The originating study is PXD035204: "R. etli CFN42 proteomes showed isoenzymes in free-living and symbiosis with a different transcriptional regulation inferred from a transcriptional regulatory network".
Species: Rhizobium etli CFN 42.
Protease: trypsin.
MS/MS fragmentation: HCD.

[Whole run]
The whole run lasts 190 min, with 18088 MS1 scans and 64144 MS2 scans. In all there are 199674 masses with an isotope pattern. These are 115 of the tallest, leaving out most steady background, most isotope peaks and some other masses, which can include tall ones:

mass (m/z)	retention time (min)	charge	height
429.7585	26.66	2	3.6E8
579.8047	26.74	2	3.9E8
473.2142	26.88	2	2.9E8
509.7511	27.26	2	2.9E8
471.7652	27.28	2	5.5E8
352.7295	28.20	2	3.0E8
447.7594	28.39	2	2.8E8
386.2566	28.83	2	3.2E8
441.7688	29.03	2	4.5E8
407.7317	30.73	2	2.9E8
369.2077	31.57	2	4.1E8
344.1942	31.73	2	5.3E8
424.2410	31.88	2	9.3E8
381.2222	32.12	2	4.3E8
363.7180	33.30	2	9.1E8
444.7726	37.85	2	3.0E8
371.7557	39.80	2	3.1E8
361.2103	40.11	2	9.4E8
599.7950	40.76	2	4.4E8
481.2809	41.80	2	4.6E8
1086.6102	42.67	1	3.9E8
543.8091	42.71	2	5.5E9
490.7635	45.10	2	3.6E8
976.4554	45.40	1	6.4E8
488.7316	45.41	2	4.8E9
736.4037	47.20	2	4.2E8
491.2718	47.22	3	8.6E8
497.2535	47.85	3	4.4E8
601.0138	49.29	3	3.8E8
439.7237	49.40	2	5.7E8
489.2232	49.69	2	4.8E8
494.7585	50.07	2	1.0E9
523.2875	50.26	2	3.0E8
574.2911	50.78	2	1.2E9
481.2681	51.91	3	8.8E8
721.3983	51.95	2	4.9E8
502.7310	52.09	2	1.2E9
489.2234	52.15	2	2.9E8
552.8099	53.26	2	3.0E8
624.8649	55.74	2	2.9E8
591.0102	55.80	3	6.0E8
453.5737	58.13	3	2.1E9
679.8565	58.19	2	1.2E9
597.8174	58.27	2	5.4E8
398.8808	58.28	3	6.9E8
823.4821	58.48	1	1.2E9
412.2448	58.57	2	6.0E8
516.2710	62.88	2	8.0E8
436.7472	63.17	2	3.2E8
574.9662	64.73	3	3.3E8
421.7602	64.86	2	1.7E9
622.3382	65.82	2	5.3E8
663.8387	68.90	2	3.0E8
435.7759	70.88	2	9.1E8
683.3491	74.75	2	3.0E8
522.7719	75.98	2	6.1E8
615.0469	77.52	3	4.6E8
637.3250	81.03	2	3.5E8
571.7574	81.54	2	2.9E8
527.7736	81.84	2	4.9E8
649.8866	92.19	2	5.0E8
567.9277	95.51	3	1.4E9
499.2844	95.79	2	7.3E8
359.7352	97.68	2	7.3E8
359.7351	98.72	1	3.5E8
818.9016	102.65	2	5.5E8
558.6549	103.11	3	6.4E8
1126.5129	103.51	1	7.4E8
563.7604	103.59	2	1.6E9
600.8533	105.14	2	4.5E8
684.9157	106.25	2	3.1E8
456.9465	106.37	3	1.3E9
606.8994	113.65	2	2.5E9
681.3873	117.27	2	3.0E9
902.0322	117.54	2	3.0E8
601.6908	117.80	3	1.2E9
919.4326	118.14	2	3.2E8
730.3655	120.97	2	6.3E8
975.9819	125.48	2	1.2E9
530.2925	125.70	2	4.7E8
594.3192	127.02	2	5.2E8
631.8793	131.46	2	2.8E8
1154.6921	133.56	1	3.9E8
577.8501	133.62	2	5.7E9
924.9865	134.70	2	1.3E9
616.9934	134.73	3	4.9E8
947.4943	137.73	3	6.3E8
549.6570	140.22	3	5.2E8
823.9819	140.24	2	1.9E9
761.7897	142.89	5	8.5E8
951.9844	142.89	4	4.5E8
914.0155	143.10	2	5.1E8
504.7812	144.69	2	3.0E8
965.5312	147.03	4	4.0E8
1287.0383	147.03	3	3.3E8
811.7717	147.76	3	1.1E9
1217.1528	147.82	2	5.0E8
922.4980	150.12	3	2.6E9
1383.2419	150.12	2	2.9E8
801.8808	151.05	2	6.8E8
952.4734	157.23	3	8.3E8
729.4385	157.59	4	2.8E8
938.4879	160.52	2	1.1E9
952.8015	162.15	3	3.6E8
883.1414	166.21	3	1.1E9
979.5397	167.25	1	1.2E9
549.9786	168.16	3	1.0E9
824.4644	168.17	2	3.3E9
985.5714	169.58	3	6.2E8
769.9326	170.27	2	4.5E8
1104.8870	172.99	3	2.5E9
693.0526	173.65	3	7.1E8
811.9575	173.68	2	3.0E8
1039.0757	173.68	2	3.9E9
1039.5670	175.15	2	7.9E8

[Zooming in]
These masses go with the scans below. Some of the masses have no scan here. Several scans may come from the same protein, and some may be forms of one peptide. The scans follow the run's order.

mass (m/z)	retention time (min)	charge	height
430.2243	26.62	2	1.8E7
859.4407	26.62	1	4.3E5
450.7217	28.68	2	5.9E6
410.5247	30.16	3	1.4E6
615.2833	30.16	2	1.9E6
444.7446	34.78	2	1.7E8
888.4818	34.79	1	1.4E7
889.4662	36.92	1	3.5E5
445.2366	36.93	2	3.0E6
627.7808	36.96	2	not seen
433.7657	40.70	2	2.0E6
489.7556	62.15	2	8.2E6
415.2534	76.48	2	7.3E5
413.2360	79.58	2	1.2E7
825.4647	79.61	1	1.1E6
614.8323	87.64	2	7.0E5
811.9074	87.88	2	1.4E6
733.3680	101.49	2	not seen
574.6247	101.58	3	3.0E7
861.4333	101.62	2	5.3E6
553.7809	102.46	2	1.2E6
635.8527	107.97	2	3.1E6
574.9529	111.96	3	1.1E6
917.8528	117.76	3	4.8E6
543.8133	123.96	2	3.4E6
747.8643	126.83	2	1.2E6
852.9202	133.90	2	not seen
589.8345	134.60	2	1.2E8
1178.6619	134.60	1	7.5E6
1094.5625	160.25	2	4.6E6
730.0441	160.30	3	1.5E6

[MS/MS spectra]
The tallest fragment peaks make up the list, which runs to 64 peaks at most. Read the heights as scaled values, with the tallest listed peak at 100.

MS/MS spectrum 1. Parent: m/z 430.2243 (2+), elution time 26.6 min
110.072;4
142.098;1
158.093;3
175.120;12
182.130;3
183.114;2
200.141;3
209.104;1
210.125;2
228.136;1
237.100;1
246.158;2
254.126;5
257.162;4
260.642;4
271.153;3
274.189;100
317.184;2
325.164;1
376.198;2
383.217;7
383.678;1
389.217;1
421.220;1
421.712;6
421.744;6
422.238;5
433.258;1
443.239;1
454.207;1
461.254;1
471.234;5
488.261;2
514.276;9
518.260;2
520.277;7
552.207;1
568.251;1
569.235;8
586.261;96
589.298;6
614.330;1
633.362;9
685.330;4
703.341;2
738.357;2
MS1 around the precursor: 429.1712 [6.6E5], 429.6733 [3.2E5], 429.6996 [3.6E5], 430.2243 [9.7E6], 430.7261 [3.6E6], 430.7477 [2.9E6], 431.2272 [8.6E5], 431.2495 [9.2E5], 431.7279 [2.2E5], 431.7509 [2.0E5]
Peak annotations:
175.12: y1
274.19: y2
389.22: y3
518.26: y4
589.30: y5
271.15: b2
471.23: b4
586.26: b5
685.33: b6
158.09: y1-NH3
257.16: y2-NH3
254.13: b2-NH3
325.16: b3-NH3
454.21: b4-NH3
568.25: b5-H2O
569.24: b5-NH3
443.24: a4
421.22: p-H2O(2+)
421.71: p-NH3(2+)
Proposed peptide: NRAEDVR
Estimated confidence: 99%

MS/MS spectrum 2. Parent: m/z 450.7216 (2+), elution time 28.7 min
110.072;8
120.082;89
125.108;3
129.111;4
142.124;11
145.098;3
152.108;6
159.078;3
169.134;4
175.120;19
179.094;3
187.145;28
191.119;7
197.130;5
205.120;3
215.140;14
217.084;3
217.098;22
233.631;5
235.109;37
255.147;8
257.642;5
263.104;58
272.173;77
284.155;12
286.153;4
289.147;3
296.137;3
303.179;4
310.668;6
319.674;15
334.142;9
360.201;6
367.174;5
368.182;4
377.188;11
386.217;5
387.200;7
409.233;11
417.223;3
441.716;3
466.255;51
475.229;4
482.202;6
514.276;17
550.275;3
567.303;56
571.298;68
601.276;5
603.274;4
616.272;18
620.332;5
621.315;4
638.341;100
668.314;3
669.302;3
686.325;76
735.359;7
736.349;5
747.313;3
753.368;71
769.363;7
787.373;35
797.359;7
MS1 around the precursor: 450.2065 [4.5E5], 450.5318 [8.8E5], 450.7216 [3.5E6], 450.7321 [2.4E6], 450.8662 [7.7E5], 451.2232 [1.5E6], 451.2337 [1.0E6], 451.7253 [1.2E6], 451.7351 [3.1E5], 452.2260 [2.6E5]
Peak annotations:
175.12: y1
272.17: y2
409.23: y3
466.26: y4
233.63: y4(2+)
567.30: y5
284.16: y5(2+)
638.34: y6
319.67: y6(2+)
753.37: y7
377.19: y7(2+)
263.10: b2
334.14: b3
255.15: y2-NH3
550.28: y5-NH3
620.33: y6-H2O
621.32: y6-NH3
310.67: y6-H2O(2+)
735.36: y7-H2O
736.35: y7-NH3
368.18: y7-H2O(2+)
235.11: a2
441.72: p-H2O(2+)
159.08: TG internal
296.14: TGH internal
367.17: ATGH internal
110.07: imm. H
120.08: imm. F
Proposed peptide: FDATGHPR
Estimated confidence: 99%
Probably co-isolated: LTDGPNGAR, charge 2, m/z 450.73; its peaks: b2 215.14, y3 303.18, y4 417.22, y5 514.28, y6 571.30, y7 686.33, y8 787.37

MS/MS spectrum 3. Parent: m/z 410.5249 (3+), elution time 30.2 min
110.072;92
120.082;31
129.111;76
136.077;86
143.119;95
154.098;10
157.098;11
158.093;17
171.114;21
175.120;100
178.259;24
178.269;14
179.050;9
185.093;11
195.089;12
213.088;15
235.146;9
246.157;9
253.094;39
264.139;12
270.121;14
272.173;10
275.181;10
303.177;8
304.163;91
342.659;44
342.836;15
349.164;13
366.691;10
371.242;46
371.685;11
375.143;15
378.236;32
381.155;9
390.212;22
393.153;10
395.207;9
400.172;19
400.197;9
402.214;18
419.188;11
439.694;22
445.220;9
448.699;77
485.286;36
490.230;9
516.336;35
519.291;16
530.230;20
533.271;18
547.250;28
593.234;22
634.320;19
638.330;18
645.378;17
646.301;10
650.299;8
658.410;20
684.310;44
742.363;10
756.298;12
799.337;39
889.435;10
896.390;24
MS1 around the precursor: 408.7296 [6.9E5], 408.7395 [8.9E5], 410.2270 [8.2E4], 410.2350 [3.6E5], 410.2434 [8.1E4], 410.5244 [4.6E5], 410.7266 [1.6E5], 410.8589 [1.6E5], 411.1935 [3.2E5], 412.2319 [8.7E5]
Peak annotations:
175.12: y1
304.16: y2
419.19: y3
547.25: y4
684.31: y5
342.66: y5(2+)
799.34: y6
400.17: y6(2+)
896.39: y7
448.70: y7(2+)
530.23: y8(2+)
171.11: b2
158.09: y1-NH3
439.69: y7-H2O(2+)
143.12: a2
185.09: PD-CO internal
213.09: PD internal
253.09: DH internal
381.16: DHQ internal
593.23: PDHQD internal
110.07: imm. H
136.08: imm. Y
Proposed peptide: AVYPDHQDER
Estimated confidence: 99%

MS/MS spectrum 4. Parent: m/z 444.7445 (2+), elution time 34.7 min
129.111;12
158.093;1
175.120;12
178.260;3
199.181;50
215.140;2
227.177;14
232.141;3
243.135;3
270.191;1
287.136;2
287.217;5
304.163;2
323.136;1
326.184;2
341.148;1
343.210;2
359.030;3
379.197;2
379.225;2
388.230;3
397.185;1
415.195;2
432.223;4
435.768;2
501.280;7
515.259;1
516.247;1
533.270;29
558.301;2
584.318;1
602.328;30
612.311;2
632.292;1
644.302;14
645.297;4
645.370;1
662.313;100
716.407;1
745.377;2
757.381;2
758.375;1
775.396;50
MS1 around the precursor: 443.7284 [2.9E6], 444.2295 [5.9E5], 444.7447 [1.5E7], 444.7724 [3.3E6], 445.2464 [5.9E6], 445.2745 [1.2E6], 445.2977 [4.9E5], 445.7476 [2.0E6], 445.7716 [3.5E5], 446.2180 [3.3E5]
Peak annotations:
175.12: y1
304.16: y2
432.22: y3
533.27: y4
662.31: y5
775.40: y6
227.18: b2
158.09: y1-NH3
287.14: y2-NH3
415.20: y3-NH3
515.26: y4-H2O
516.25: y4-NH3
644.30: y5-H2O
757.38: y6-H2O
758.38: y6-NH3
379.20: y6-H2O(2+)
199.18: a2
215.14: LE-CO internal
243.14: LE internal
Proposed peptide: ILETQER
Estimated confidence: 99%

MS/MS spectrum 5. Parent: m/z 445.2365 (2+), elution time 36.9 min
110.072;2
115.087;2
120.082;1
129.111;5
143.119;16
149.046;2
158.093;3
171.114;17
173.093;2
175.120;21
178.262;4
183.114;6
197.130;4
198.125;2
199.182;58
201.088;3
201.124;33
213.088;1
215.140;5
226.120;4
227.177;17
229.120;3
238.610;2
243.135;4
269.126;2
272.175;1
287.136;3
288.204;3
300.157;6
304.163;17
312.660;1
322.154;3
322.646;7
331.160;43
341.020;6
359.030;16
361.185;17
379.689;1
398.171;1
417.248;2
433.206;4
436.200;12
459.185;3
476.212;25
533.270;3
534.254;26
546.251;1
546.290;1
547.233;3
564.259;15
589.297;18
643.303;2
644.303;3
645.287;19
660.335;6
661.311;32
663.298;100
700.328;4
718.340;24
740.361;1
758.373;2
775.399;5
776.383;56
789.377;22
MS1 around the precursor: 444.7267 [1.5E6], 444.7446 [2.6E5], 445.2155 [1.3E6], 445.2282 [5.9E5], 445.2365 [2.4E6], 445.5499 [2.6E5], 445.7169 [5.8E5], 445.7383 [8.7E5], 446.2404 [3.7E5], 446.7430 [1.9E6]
Against scan 4, this peptide measures about 0.98 Da heavier. Shared peaks include scan 4's b2, y1 and y2. Moved by the same mass: that scan's y3 to 433.21, y4 to 534.25, y5 to 663.30, y6 to 776.38.
Peak annotations:
175.12: y1
304.16: y2
433.21: y3
534.25: y4
663.30: y5
776.38: y6
227.18: b2
158.09: y1-NH3
287.14: y2-NH3
645.29: y5-H2O
758.37: y6-H2O
379.69: y6-H2O(2+)
199.18: a2
215.14: LE-CO internal
243.14: LE internal
Proposed peptide: ILETQ[Deamidated]ER
Estimated confidence: 99%

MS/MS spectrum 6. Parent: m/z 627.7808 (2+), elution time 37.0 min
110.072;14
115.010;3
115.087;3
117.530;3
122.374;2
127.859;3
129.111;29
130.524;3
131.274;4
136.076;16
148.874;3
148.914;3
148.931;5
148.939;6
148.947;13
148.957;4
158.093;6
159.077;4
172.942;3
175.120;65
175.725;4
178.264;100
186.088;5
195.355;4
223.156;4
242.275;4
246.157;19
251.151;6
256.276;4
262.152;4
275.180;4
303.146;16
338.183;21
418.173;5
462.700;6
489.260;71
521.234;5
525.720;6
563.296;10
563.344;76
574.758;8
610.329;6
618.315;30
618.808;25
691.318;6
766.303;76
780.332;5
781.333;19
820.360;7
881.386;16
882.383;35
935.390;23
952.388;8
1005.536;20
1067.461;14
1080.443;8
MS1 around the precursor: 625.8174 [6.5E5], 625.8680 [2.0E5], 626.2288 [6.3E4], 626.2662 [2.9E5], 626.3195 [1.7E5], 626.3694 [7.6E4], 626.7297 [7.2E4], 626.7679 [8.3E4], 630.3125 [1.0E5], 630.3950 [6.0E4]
Peak annotations:
175.12: y1
489.26: y3
691.32: y5
820.36: y6
935.39: y7
766.30: b6
952.39: b7
1080.44: b8
158.09: y1-NH3
303.15: b2-NH3
418.17: b3-NH3
136.08: imm. Y
Proposed peptide: YRDESDWQR
Estimated confidence: 99%

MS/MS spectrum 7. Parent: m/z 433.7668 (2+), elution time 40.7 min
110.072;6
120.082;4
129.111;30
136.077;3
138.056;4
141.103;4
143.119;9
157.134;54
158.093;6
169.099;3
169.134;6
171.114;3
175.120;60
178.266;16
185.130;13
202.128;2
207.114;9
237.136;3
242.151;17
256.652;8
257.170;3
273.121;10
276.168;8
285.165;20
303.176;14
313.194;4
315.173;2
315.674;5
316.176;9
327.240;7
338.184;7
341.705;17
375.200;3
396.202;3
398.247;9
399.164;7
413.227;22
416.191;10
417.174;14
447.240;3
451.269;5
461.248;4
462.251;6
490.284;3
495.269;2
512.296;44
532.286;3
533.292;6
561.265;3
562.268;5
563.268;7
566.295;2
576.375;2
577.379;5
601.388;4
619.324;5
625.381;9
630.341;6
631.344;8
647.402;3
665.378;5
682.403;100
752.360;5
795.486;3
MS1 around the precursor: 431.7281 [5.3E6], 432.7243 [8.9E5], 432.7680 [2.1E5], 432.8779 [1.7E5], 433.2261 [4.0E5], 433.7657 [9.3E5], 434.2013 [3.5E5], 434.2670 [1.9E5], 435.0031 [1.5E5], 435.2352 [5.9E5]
Peak annotations:
175.12: y1
276.17: y2
413.23: y3
512.30: y4
256.65: y4(2+)
625.38: y5
313.19: y5(2+)
682.40: y6
341.71: y6(2+)
795.49: y7
398.25: y7(2+)
185.13: b2
242.15: b3
158.09: y1-NH3
396.20: y3-NH3
495.27: y4-NH3
665.38: y6-NH3
157.13: a2
143.12: LG-CO internal
171.11: LG internal
237.14: VH internal
338.18: VHT internal
451.27: IVHT internal
110.07: imm. H
Proposed peptide: ALGIVHTR
Estimated confidence: 99%

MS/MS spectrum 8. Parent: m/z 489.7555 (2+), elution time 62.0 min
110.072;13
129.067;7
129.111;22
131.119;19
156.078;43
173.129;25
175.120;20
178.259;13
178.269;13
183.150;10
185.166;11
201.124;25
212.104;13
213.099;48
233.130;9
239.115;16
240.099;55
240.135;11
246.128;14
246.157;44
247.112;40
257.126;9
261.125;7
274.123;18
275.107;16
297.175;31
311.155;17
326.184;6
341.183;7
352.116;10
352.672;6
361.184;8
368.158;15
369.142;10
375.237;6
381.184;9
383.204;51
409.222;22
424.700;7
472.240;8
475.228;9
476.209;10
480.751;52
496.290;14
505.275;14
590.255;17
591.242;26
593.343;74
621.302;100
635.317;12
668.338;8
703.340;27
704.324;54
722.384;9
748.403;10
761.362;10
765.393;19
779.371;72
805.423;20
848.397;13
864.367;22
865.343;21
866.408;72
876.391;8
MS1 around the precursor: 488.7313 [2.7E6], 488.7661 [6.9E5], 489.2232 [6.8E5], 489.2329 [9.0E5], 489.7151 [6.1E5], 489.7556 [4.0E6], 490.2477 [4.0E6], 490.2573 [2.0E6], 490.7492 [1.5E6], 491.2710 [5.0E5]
Peak annotations:
156.08: y1
213.10: y2
326.18: y3
383.20: y4
496.29: y5
593.34: y6
297.18: y6(2+)
722.38: y7
257.13: b2
239.12: b2-H2O
240.10: b2-NH3
368.16: b3-H2O
369.14: b3-NH3
635.32: b6-H2O
748.40: b7-H2O
805.42: b8-H2O
480.75: p-H2O(2+)
110.07: imm. H
Proposed peptide: QQEPLGLGH
Estimated confidence: 99%

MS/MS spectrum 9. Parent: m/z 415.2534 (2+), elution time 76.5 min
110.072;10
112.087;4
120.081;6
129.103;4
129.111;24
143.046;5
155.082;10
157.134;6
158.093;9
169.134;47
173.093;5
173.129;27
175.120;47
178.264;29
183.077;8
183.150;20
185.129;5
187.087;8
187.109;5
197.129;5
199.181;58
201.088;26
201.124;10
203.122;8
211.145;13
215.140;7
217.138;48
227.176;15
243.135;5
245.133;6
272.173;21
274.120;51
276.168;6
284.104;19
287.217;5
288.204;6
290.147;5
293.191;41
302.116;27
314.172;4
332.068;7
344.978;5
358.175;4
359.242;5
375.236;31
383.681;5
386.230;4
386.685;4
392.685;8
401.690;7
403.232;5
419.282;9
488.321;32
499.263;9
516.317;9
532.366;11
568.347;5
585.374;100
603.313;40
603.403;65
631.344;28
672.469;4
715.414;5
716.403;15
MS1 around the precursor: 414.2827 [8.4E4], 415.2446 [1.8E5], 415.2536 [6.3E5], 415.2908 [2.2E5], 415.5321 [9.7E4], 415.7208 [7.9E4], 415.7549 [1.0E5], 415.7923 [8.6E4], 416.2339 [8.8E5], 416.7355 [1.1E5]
Peak annotations:
175.12: y1
276.17: y2
375.24: y3
488.32: y4
585.37: y5
293.19: y5(2+)
245.13: b2
158.09: y1-NH3
568.35: y5-NH3
217.14: a2
112.09: imm. R-NH3
Proposed peptide: IMPLVTR
Estimated confidence: 98%

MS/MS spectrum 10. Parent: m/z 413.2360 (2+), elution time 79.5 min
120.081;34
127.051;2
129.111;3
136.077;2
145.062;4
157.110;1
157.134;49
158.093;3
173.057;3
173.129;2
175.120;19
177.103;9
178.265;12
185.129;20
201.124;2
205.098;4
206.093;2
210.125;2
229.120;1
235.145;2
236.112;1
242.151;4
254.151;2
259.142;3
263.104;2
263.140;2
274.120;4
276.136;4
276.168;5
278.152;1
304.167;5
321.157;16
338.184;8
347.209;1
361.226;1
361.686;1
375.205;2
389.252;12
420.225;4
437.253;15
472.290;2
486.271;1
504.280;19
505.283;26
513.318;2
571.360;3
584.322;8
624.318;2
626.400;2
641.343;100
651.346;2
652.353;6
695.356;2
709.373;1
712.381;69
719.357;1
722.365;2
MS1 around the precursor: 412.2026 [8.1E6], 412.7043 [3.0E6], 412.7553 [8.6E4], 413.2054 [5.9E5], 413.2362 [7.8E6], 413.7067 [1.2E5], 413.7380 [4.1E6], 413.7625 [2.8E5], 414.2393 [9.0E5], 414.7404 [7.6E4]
Peak annotations:
175.12: y1
338.18: y2
437.25: y3
584.32: y4
641.34: y5
712.38: y6
185.13: b2
242.15: b3
157.11: y1-H2O
158.09: y1-NH3
321.16: y2-NH3
420.23: y3-NH3
624.32: y5-NH3
695.36: y6-NH3
157.13: a2
177.10: GF-CO internal
205.10: GF internal
235.15: VY-CO internal
263.14: VY internal
276.14: AGF internal
304.17: GFV internal
375.21: AGFV internal
120.08: imm. F
136.08: imm. Y
Proposed peptide: LAGFVYR
Estimated confidence: 99%

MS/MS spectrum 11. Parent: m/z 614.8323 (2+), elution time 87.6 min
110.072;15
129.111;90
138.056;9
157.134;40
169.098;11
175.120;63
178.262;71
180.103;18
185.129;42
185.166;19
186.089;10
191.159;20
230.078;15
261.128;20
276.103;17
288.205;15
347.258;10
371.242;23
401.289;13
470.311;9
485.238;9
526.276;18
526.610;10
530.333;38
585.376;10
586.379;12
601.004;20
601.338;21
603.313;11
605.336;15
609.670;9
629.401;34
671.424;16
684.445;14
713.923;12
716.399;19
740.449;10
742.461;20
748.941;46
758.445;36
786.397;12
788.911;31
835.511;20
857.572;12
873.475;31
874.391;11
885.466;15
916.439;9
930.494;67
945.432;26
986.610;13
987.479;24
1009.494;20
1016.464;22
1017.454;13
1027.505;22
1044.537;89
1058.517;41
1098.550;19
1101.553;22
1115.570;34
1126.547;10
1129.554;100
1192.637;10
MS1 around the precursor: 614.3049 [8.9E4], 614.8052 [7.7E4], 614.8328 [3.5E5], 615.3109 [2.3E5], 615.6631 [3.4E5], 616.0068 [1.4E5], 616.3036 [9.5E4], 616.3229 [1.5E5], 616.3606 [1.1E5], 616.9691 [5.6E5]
Peak annotations:
175.12: y1
288.21: y2
401.29: y3
530.33: y4
629.40: y5
758.45: y6
873.48: y7
930.49: y8
1044.54: y9
1115.57: y10
185.13: b2
1027.51: y9-NH3
1098.55: y10-NH3
157.13: a2
Proposed peptide: LANGDEVEIIR
Estimated confidence: 99%

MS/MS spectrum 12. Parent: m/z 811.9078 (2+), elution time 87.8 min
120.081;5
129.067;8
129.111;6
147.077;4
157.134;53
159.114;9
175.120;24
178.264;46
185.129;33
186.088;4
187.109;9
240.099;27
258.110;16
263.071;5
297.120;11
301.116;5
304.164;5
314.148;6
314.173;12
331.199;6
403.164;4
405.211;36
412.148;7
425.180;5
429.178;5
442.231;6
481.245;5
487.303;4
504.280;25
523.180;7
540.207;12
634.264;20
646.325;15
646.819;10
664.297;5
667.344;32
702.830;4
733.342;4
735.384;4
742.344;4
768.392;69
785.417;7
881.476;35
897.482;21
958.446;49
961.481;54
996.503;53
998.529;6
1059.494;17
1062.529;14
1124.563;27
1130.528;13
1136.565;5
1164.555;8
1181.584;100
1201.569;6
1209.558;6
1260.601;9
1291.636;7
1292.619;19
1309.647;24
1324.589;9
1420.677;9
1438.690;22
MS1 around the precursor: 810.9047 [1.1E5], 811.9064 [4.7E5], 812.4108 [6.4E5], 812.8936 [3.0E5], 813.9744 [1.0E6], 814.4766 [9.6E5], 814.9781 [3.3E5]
Peak annotations:
175.12: y1
304.16: y2
405.21: y3
504.28: y4
667.34: y5
768.39: y6
881.48: y7
996.50: y8
1124.56: y9
1181.58: y10
1309.65: y11
1438.69: y12
185.13: b2
314.17: b3
442.23: b4
742.34: b7
1164.56: y10-NH3
1291.64: y11-H2O
1292.62: y11-NH3
646.33: y11-H2O(2+)
646.82: y11-NH3(2+)
1420.68: y12-H2O
481.25: b5-H2O
1201.57: b11-NH3
157.13: a2
186.09: QG internal
240.10: EQ-H2O internal
258.11: EQ internal
301.12: GQD internal
314.15: QGQ internal
429.18: QGQD internal
Proposed peptide: AIEQGQDITYVTER
Estimated confidence: 99%

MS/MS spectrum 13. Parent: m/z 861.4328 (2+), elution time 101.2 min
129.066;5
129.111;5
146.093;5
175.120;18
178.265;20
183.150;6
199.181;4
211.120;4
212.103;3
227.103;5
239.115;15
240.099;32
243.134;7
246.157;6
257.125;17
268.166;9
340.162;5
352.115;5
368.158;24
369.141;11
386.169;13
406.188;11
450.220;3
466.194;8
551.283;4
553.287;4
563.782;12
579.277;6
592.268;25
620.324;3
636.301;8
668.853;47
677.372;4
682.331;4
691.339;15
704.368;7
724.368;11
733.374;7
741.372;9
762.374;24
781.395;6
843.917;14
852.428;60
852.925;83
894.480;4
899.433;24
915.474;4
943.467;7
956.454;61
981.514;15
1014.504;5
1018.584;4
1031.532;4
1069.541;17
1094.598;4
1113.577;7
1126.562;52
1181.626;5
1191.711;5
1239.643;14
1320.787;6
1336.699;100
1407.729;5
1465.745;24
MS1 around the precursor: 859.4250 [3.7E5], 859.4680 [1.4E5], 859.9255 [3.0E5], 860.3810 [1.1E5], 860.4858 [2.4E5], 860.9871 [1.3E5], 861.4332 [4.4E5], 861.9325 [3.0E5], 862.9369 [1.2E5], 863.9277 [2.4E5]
Relative to scan 8, the neutral mass is about 743.35 Da heavier. Recurring here: that scan's b2. Shifted by that mass: scan 8's y1 to 899.43 (y7 here), y2 to 956.45 (y8 here), y3 to 1069.54 (y9 here), y4 to 1126.56 (y10 here), y5 to 1239.64 (y11 here).
Peak annotations:
175.12: y1
246.16: y2
406.19: y3
592.27: y4
691.34: y5
762.37: y6
899.43: y7
450.22: y7(2+)
956.45: y8
1069.54: y9
1126.56: y10
563.78: y10(2+)
1239.64: y11
620.32: y11(2+)
1336.70: y12
668.85: y12(2+)
1465.75: y13
733.37: y13(2+)
257.13: b2
386.17: b3
1031.53: b10
724.37: y13-H2O(2+)
239.12: b2-H2O
240.10: b2-NH3
368.16: b3-H2O
369.14: b3-NH3
466.19: b4-NH3
579.28: b5-NH3
636.30: b6-NH3
943.47: b9-NH3
1014.50: b10-NH3
1113.58: b11-NH3
852.43: p-H2O(2+)
852.93: p-NH3(2+)
227.10: EP internal
268.17: PLG internal
Proposed peptide: QQEPLGLGHAVWC[Carbamidomethyl]AR
Estimated confidence: 99%

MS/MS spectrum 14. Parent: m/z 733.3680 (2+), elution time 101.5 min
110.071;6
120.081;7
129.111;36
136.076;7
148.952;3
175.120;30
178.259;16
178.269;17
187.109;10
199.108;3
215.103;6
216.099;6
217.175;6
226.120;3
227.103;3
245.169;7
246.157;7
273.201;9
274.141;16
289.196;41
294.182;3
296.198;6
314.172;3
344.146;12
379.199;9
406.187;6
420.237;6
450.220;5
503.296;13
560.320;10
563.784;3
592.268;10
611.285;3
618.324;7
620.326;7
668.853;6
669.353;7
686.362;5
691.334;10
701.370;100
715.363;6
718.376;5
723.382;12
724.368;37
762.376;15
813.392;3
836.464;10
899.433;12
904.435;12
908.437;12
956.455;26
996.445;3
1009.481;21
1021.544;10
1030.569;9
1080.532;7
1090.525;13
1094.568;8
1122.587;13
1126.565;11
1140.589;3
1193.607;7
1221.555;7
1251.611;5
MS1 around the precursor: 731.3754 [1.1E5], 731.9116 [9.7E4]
Compared with scan 13, this peptide measures about 256.13 Da lighter. The peaks in common include that scan's y6, y7, y7(2+), y8, y10, y10(2+), y11(2+) and y12(2+).
Peak annotations:
175.12: y1
246.16: y2
406.19: y3
592.27: y4
691.33: y5
762.38: y6
899.43: y7
450.22: y7(2+)
956.46: y8
1126.57: y10
563.78: y10(2+)
620.33: y11(2+)
668.85: y12(2+)
227.10: b2
379.20: b4-H2O
686.36: b7-H2O
199.11: a2
724.37: p-H2O(2+)
110.07: imm. H
669.35: y12(2+) 13C
Proposed peptide: EPLGLGHAVWC[Carbamidomethyl]AR
Estimated confidence: 90%

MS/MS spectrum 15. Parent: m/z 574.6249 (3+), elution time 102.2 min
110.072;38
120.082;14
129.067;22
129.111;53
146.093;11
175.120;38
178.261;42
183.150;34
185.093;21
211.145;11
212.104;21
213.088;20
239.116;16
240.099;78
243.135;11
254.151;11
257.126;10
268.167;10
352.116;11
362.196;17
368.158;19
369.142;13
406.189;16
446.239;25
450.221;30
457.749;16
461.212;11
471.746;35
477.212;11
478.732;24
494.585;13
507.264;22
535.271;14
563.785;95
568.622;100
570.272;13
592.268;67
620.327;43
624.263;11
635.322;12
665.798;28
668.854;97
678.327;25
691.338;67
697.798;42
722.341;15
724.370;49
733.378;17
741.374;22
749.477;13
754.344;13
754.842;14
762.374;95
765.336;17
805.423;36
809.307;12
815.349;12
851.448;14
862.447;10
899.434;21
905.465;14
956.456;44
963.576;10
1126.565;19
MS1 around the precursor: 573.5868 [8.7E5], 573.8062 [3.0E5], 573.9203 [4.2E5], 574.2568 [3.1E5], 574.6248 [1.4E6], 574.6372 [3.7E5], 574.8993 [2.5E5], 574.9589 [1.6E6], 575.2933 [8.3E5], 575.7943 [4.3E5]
The same neutral mass as scan 13, at another charge. The peaks in common include scan 13's y7, y7(2+), y8, y10, y10(2+), y11(2+), y12(2+) and y13(2+).
Peak annotations:
175.12: y1
406.19: y3
592.27: y4
691.34: y5
762.37: y6
899.43: y7
450.22: y7(2+)
956.46: y8
478.73: y8(2+)
535.27: y9(2+)
1126.57: y10
563.79: y10(2+)
620.33: y11(2+)
668.85: y12(2+)
446.24: y12(3+)
733.38: y13(2+)
257.13: b2
724.37: y13-H2O(2+)
239.12: b2-H2O
240.10: b2-NH3
368.16: b3-H2O
369.14: b3-NH3
635.32: b6-H2O
805.42: b8-H2O
471.75: b9-H2O(2+)
507.26: b10-H2O(2+)
568.62: p-H2O(3+)
183.15: PL-CO internal
211.15: PL internal
268.17: PLG internal
110.07: imm. H
Proposed peptide: QQEPLGLGHAVWC[Carbamidomethyl]AR
Estimated confidence: 99%

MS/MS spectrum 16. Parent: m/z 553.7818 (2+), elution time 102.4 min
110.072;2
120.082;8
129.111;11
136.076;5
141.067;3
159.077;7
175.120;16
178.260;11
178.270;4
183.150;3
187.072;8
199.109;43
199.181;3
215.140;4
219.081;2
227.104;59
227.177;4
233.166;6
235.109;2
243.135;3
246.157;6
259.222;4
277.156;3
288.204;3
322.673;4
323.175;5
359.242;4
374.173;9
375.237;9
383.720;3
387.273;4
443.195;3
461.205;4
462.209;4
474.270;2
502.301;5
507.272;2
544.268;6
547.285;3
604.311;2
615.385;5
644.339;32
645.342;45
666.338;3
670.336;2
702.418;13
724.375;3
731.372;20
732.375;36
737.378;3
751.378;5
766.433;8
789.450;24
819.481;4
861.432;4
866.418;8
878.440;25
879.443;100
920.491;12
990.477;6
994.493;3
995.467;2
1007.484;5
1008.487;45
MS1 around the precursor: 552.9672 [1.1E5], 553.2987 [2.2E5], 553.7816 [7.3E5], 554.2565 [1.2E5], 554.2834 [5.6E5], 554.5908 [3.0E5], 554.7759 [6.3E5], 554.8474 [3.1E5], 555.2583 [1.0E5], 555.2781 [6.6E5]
Peak annotations:
175.12: y1
288.20: y2
387.27: y3
502.30: y4
615.39: y5
702.42: y6
789.45: y7
920.49: y8
187.07: b2
159.08: a2
Proposed peptide: GEMSSLDVLR
Estimated confidence: 90%
Probably co-isolated: LEEAGTWFR, charge 2, m/z 554.78; its peaks: b2 243.14, y5 666.34, y6 737.38, y7 866.42, y8 995.47

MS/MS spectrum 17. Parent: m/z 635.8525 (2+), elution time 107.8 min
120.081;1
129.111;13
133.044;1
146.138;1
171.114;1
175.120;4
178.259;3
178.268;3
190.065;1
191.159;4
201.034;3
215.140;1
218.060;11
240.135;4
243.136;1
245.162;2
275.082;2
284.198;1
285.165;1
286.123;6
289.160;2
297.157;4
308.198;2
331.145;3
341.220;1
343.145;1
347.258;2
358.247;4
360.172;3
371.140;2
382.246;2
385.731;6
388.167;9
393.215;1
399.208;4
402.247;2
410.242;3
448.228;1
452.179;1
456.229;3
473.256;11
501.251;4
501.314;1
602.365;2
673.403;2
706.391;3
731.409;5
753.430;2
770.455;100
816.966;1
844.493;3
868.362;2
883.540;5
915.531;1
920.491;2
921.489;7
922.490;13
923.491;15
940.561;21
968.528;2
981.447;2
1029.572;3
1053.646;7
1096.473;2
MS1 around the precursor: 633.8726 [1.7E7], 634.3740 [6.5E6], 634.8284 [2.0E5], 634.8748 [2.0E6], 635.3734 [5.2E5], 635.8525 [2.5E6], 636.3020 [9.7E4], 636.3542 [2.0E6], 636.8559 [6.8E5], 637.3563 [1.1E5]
Peak annotations:
175.12: y1
402.25: y3
501.31: y4
602.37: y5
673.40: y6
770.46: y7
385.73: y7(2+)
883.54: y8
940.56: y9
1053.65: y10
218.06: b2
331.15: b3
388.17: b4
501.25: b5
753.43: y7-NH3
190.07: a2
360.17: a4
473.26: a5
171.11: LG internal
284.20: LGL internal
133.04: imm. C(cam)
Proposed peptide: GC[Carbamidomethyl]LGLPATVQVR
Estimated confidence: 99%
Probably co-isolated: IENALGEAVLSR, charge 2, m/z 636.35; its peaks: b2 243.14, y7 731.41, y8 844.49, y9 915.53, y10 1029.57

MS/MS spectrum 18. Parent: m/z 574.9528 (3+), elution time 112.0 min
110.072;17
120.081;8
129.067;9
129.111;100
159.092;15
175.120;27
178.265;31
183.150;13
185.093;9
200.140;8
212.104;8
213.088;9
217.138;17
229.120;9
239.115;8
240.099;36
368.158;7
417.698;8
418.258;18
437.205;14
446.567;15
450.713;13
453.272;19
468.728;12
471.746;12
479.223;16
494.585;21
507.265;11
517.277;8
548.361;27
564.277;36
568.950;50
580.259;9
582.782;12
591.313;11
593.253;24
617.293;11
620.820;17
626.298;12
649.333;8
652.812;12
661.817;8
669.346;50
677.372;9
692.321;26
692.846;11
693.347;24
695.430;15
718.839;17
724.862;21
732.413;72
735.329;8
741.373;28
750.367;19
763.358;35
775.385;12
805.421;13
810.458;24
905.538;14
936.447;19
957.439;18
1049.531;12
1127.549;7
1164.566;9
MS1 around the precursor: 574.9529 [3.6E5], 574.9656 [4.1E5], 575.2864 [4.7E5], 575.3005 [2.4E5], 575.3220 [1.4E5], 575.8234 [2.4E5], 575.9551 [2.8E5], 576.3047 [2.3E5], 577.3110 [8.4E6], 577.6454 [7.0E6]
Peak annotations: none
Proposed peptide: no confident match

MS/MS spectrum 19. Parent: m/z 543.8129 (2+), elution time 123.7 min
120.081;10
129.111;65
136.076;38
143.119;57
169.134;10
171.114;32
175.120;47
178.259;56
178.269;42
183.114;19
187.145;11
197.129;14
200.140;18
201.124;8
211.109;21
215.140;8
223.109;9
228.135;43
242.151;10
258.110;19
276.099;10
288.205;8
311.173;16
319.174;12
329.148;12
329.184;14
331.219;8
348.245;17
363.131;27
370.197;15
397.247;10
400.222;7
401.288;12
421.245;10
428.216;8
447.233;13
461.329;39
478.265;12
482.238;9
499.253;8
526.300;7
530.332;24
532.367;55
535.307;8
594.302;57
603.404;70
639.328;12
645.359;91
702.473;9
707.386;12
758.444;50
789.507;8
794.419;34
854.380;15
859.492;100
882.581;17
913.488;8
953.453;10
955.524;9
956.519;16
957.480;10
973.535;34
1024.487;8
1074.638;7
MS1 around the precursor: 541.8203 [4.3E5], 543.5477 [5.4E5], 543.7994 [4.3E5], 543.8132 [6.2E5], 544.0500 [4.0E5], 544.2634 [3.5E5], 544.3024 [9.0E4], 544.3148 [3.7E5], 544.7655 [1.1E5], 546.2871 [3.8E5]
Peak annotations:
175.12: y1
288.21: y2
401.29: y3
530.33: y4
645.36: y5
758.44: y6
859.49: y7
973.54: y8
228.14: b2
329.18: b3
421.25: y7-H2O(2+)
955.52: y8-H2O
478.27: y8-H2O(2+)
211.11: b2-NH3
311.17: b3-H2O
200.14: a2
Proposed peptide: LNTLDEILR
Estimated confidence: 99%

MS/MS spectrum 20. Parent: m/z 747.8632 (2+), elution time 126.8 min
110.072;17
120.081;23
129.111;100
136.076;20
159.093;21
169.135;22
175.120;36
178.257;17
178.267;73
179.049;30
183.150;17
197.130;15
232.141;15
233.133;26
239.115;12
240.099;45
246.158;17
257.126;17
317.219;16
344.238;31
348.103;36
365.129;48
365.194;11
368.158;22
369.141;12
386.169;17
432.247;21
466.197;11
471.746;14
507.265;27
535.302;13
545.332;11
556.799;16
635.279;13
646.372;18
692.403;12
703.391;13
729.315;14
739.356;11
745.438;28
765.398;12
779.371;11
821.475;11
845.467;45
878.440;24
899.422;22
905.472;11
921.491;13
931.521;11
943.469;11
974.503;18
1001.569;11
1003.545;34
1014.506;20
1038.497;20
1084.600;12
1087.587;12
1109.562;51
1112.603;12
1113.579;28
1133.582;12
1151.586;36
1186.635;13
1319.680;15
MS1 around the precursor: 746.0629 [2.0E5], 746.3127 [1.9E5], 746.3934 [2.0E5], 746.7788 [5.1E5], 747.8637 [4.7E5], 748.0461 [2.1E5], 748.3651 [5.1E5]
Relative to scan 13, this peptide measures about 227.14 Da lighter. Shared peaks include scan 13's b2 and b3. Shifted by that mass: scan 13's y3 to 179.05 (y1 here), y4 to 365.13 (y2 here), y8 to 729.32 (y6 here), y10 to 899.42 (y8 here), y12 to 1109.56 (y10 here).
Peak annotations:
179.05: y1
365.13: y2
729.32: y6
899.42: y8
1109.56: y10
257.13: b2
386.17: b3
239.12: b2-H2O
240.10: b2-NH3
368.16: b3-H2O
369.14: b3-NH3
466.20: b4-NH3
943.47: b9-NH3
471.75: b9-H2O(2+)
1014.51: b10-NH3
507.27: b10-H2O(2+)
1113.58: b11-NH3
556.80: b11-H2O(2+)
739.36: p-NH3(2+)
365.19: GLGH internal
110.07: imm. H
159.09: imm. W
Proposed peptide: QQEPLGLGHAVWC[Carbamidomethyl]
Estimated confidence: 99%

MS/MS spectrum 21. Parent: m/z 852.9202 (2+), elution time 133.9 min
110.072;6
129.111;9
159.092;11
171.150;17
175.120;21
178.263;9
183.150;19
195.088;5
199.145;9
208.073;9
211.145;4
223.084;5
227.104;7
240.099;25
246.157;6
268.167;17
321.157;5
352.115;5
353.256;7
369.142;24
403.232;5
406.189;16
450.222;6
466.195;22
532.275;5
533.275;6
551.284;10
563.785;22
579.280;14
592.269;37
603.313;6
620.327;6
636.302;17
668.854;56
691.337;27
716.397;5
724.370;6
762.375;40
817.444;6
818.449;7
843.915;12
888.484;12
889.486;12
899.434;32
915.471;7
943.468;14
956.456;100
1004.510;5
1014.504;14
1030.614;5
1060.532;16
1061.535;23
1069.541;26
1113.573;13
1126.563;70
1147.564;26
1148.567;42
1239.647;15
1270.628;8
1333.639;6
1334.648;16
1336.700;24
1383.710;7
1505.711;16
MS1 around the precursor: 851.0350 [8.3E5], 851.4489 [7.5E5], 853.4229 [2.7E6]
Relative to scan 13, this peptide measures about 17.03 Da lighter. Recurring here: scan 13's y8, y9, y10, y10(2+), y11, y11(2+), y12 and y12(2+). Moved by the same mass: that scan's b2 to 240.10, b3 to 369.14, b10 to 1014.50.
Peak annotations:
175.12: y1
246.16: y2
406.19: y3
592.27: y4
691.34: y5
762.38: y6
899.43: y7
450.22: y7(2+)
956.46: y8
1069.54: y9
1126.56: y10
563.79: y10(2+)
1239.65: y11
620.33: y11(2+)
1336.70: y12
668.85: y12(2+)
240.10: b2
369.14: b3
466.20: b4
579.28: b5
636.30: b6
943.47: b9
1014.50: b10
1113.57: b11
724.37: y13-H2O(2+)
352.12: b3-NH3
551.28: a5
915.47: a9
843.92: p-H2O(2+)
183.15: PL-CO internal
195.09: GH internal
211.15: PL internal
227.10: EP internal
268.17: PLG internal
110.07: imm. H
159.09: imm. W
Proposed peptide: [Gln->pyro-Glu]-QQEPLGLGHAVWC[Carbamidomethyl]AR
Estimated confidence: 99%

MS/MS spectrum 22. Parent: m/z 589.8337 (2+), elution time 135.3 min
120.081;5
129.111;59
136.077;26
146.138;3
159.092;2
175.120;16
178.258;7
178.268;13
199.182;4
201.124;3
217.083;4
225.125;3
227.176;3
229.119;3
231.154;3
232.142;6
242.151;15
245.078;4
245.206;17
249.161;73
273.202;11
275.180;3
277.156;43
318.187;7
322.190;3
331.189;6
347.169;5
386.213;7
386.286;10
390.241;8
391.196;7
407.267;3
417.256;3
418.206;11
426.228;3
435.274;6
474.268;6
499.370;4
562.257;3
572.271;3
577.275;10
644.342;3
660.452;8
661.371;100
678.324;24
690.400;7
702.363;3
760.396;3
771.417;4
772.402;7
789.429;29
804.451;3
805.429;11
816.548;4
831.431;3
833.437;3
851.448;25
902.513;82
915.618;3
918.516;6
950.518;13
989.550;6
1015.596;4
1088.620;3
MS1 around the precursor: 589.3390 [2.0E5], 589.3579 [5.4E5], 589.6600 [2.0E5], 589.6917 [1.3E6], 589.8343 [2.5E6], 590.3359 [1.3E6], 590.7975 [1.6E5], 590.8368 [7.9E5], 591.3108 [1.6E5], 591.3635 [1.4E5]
Peak annotations:
175.12: y1
322.19: y2
435.27: y3
661.37: y5
331.19: y5(2+)
789.43: y6
902.51: y7
1015.60: y8
277.16: b2
390.24: b3
644.34: y5-NH3
771.42: y6-H2O
772.40: y6-NH3
386.21: y6-H2O(2+)
249.16: a2
199.18: IL-CO internal
227.18: IL internal
242.15: LQ internal
120.08: imm. F
136.08: imm. Y
Proposed peptide: YILQPEIFR
Estimated confidence: 99%

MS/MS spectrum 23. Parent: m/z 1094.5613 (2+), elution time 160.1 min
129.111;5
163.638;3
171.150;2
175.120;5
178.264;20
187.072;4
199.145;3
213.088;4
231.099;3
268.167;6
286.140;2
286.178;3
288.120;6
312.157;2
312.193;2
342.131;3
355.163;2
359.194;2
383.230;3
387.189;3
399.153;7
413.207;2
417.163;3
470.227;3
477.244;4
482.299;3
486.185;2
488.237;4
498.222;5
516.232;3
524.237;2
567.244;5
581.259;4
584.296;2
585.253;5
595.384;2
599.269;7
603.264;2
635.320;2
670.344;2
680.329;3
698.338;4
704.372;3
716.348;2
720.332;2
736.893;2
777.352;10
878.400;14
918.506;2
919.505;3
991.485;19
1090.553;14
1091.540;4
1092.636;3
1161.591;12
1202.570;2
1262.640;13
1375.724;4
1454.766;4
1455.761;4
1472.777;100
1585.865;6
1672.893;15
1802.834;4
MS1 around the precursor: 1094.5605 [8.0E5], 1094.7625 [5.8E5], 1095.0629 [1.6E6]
Peak annotations:
175.12: y1
477.24: y5
720.33: y7
777.35: y8
878.40: y9
991.49: y10
1090.55: y11
1161.59: y12
1262.64: y13
1375.72: y14
1472.78: y15
736.89: y15(2+)
1585.87: y16
1672.89: y17
231.10: b2
417.16: b4
516.23: b5
603.26: b6
716.35: b7
1454.77: y15-H2O
1455.76: y15-NH3
213.09: b2-H2O
342.13: b3-H2O
399.15: b4-H2O
498.22: b5-H2O
585.25: b6-H2O
698.34: b7-H2O
488.24: a5
187.07: EG internal
268.17: LTA-H2O internal
286.14: EGV internal
286.18: LTA internal
288.12: TEG internal
312.19: PLT internal
383.23: PLTA internal
387.19: TEGV internal
482.30: PLTAV internal
595.38: PLTAVL internal
Proposed peptide: ETEGVSLPLTAVLTGNEGSSAR
Estimated confidence: 99%

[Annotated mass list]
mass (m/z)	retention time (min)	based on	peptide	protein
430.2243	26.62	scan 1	NRAEDVR	Acetyltransferase protein (Q2KC71)
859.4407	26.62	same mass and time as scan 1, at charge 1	NRAEDVR	Acetyltransferase protein (Q2KC71)
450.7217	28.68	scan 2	FDATGHPR	Acetate CoA-transferase YdiF (Q2K9H1)
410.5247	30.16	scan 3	AVYPDHQDER	relA
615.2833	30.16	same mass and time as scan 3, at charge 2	AVYPDHQDER	relA
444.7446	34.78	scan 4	ILETQER	exoN
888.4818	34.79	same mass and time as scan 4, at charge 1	ILETQER	exoN
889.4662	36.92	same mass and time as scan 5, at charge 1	ILETQ[Deamidated]ER	exoN
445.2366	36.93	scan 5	ILETQ[Deamidated]ER	exoN
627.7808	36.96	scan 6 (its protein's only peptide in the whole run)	YRDESDWQR	Hypothetical conserved protein (Q2KDJ4) (rests on one peptide)
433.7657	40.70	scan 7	ALGIVHTR	relA
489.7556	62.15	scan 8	QQEPLGLGH	exoN
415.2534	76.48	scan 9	IMPLVTR	relA
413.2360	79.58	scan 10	LAGFVYR	Acetyltransferase protein (Q2KC71)
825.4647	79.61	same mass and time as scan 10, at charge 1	LAGFVYR	Acetyltransferase protein (Q2KC71)
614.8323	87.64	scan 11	LANGDEVEIIR	relA
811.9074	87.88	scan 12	AIEQGQDITYVTER	Acetate CoA-transferase YdiF (Q2K9H1)
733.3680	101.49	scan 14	EPLGLGHAVWC[Carbamidomethyl]AR	exoN
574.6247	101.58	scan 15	QQEPLGLGHAVWC[Carbamidomethyl]AR	exoN
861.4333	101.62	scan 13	QQEPLGLGHAVWC[Carbamidomethyl]AR	exoN
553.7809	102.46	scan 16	GEMSSLDVLR	relA
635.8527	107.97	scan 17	GC[Carbamidomethyl]LGLPATVQVR	lpeA
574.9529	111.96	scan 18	no label	-
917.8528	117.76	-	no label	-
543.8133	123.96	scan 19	LNTLDEILR	lpeA
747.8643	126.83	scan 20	QQEPLGLGHAVWC[Carbamidomethyl]	exoN
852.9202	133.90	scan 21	[Gln->pyro-Glu]-QQEPLGLGHAVWC[Carbamidomethyl]AR	exoN
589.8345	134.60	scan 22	YILQPEIFR	exoN
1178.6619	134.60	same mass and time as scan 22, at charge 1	YILQPEIFR	exoN
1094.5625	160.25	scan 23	ETEGVSLPLTAVLTGNEGSSAR	HlyD family secretion protein (Q2K524)
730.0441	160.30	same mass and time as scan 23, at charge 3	ETEGVSLPLTAVLTGNEGSSAR	HlyD family secretion protein (Q2K524)

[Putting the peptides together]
- Scans 1 and 10: 2 peptides of Acetyltransferase protein (RHE_CH00751, Q2KC71). These scans cover residues 12-18 and 124-130 of its 214 residues.
- Scans 2 and 12: 2 peptides of Acetate CoA-transferase YdiF (RHE_CH01720, Q2K9H1). These scans cover residues 49-56 and 461-474 of its 544 residues.
- Scans 3, 7, 9, 11 and 16: 5 peptides of GTP pyrophosphokinase rsh (relA, Q2KAE8). These scans cover residues 277-284, 435-452 and 533-552 of its 744 residues.
- Scans 4, 5, 8, 13, 14, 15, 20, 21 and 22: 6 peptides of UTP--glucose-1-phosphate uridylyltransferase (exoN, Q2K4B9). These scans cover residues 108-122 and 211-226 of its 295 residues.
- Scans 17 and 19: 2 peptides of Lipolysaccharide tri-O-methyl-fucosylation protein (SAM-dependent methyltransferase protein) (lpeA, Q2KC53). These scans cover residues 23-34 and 174-182 of its 286 residues.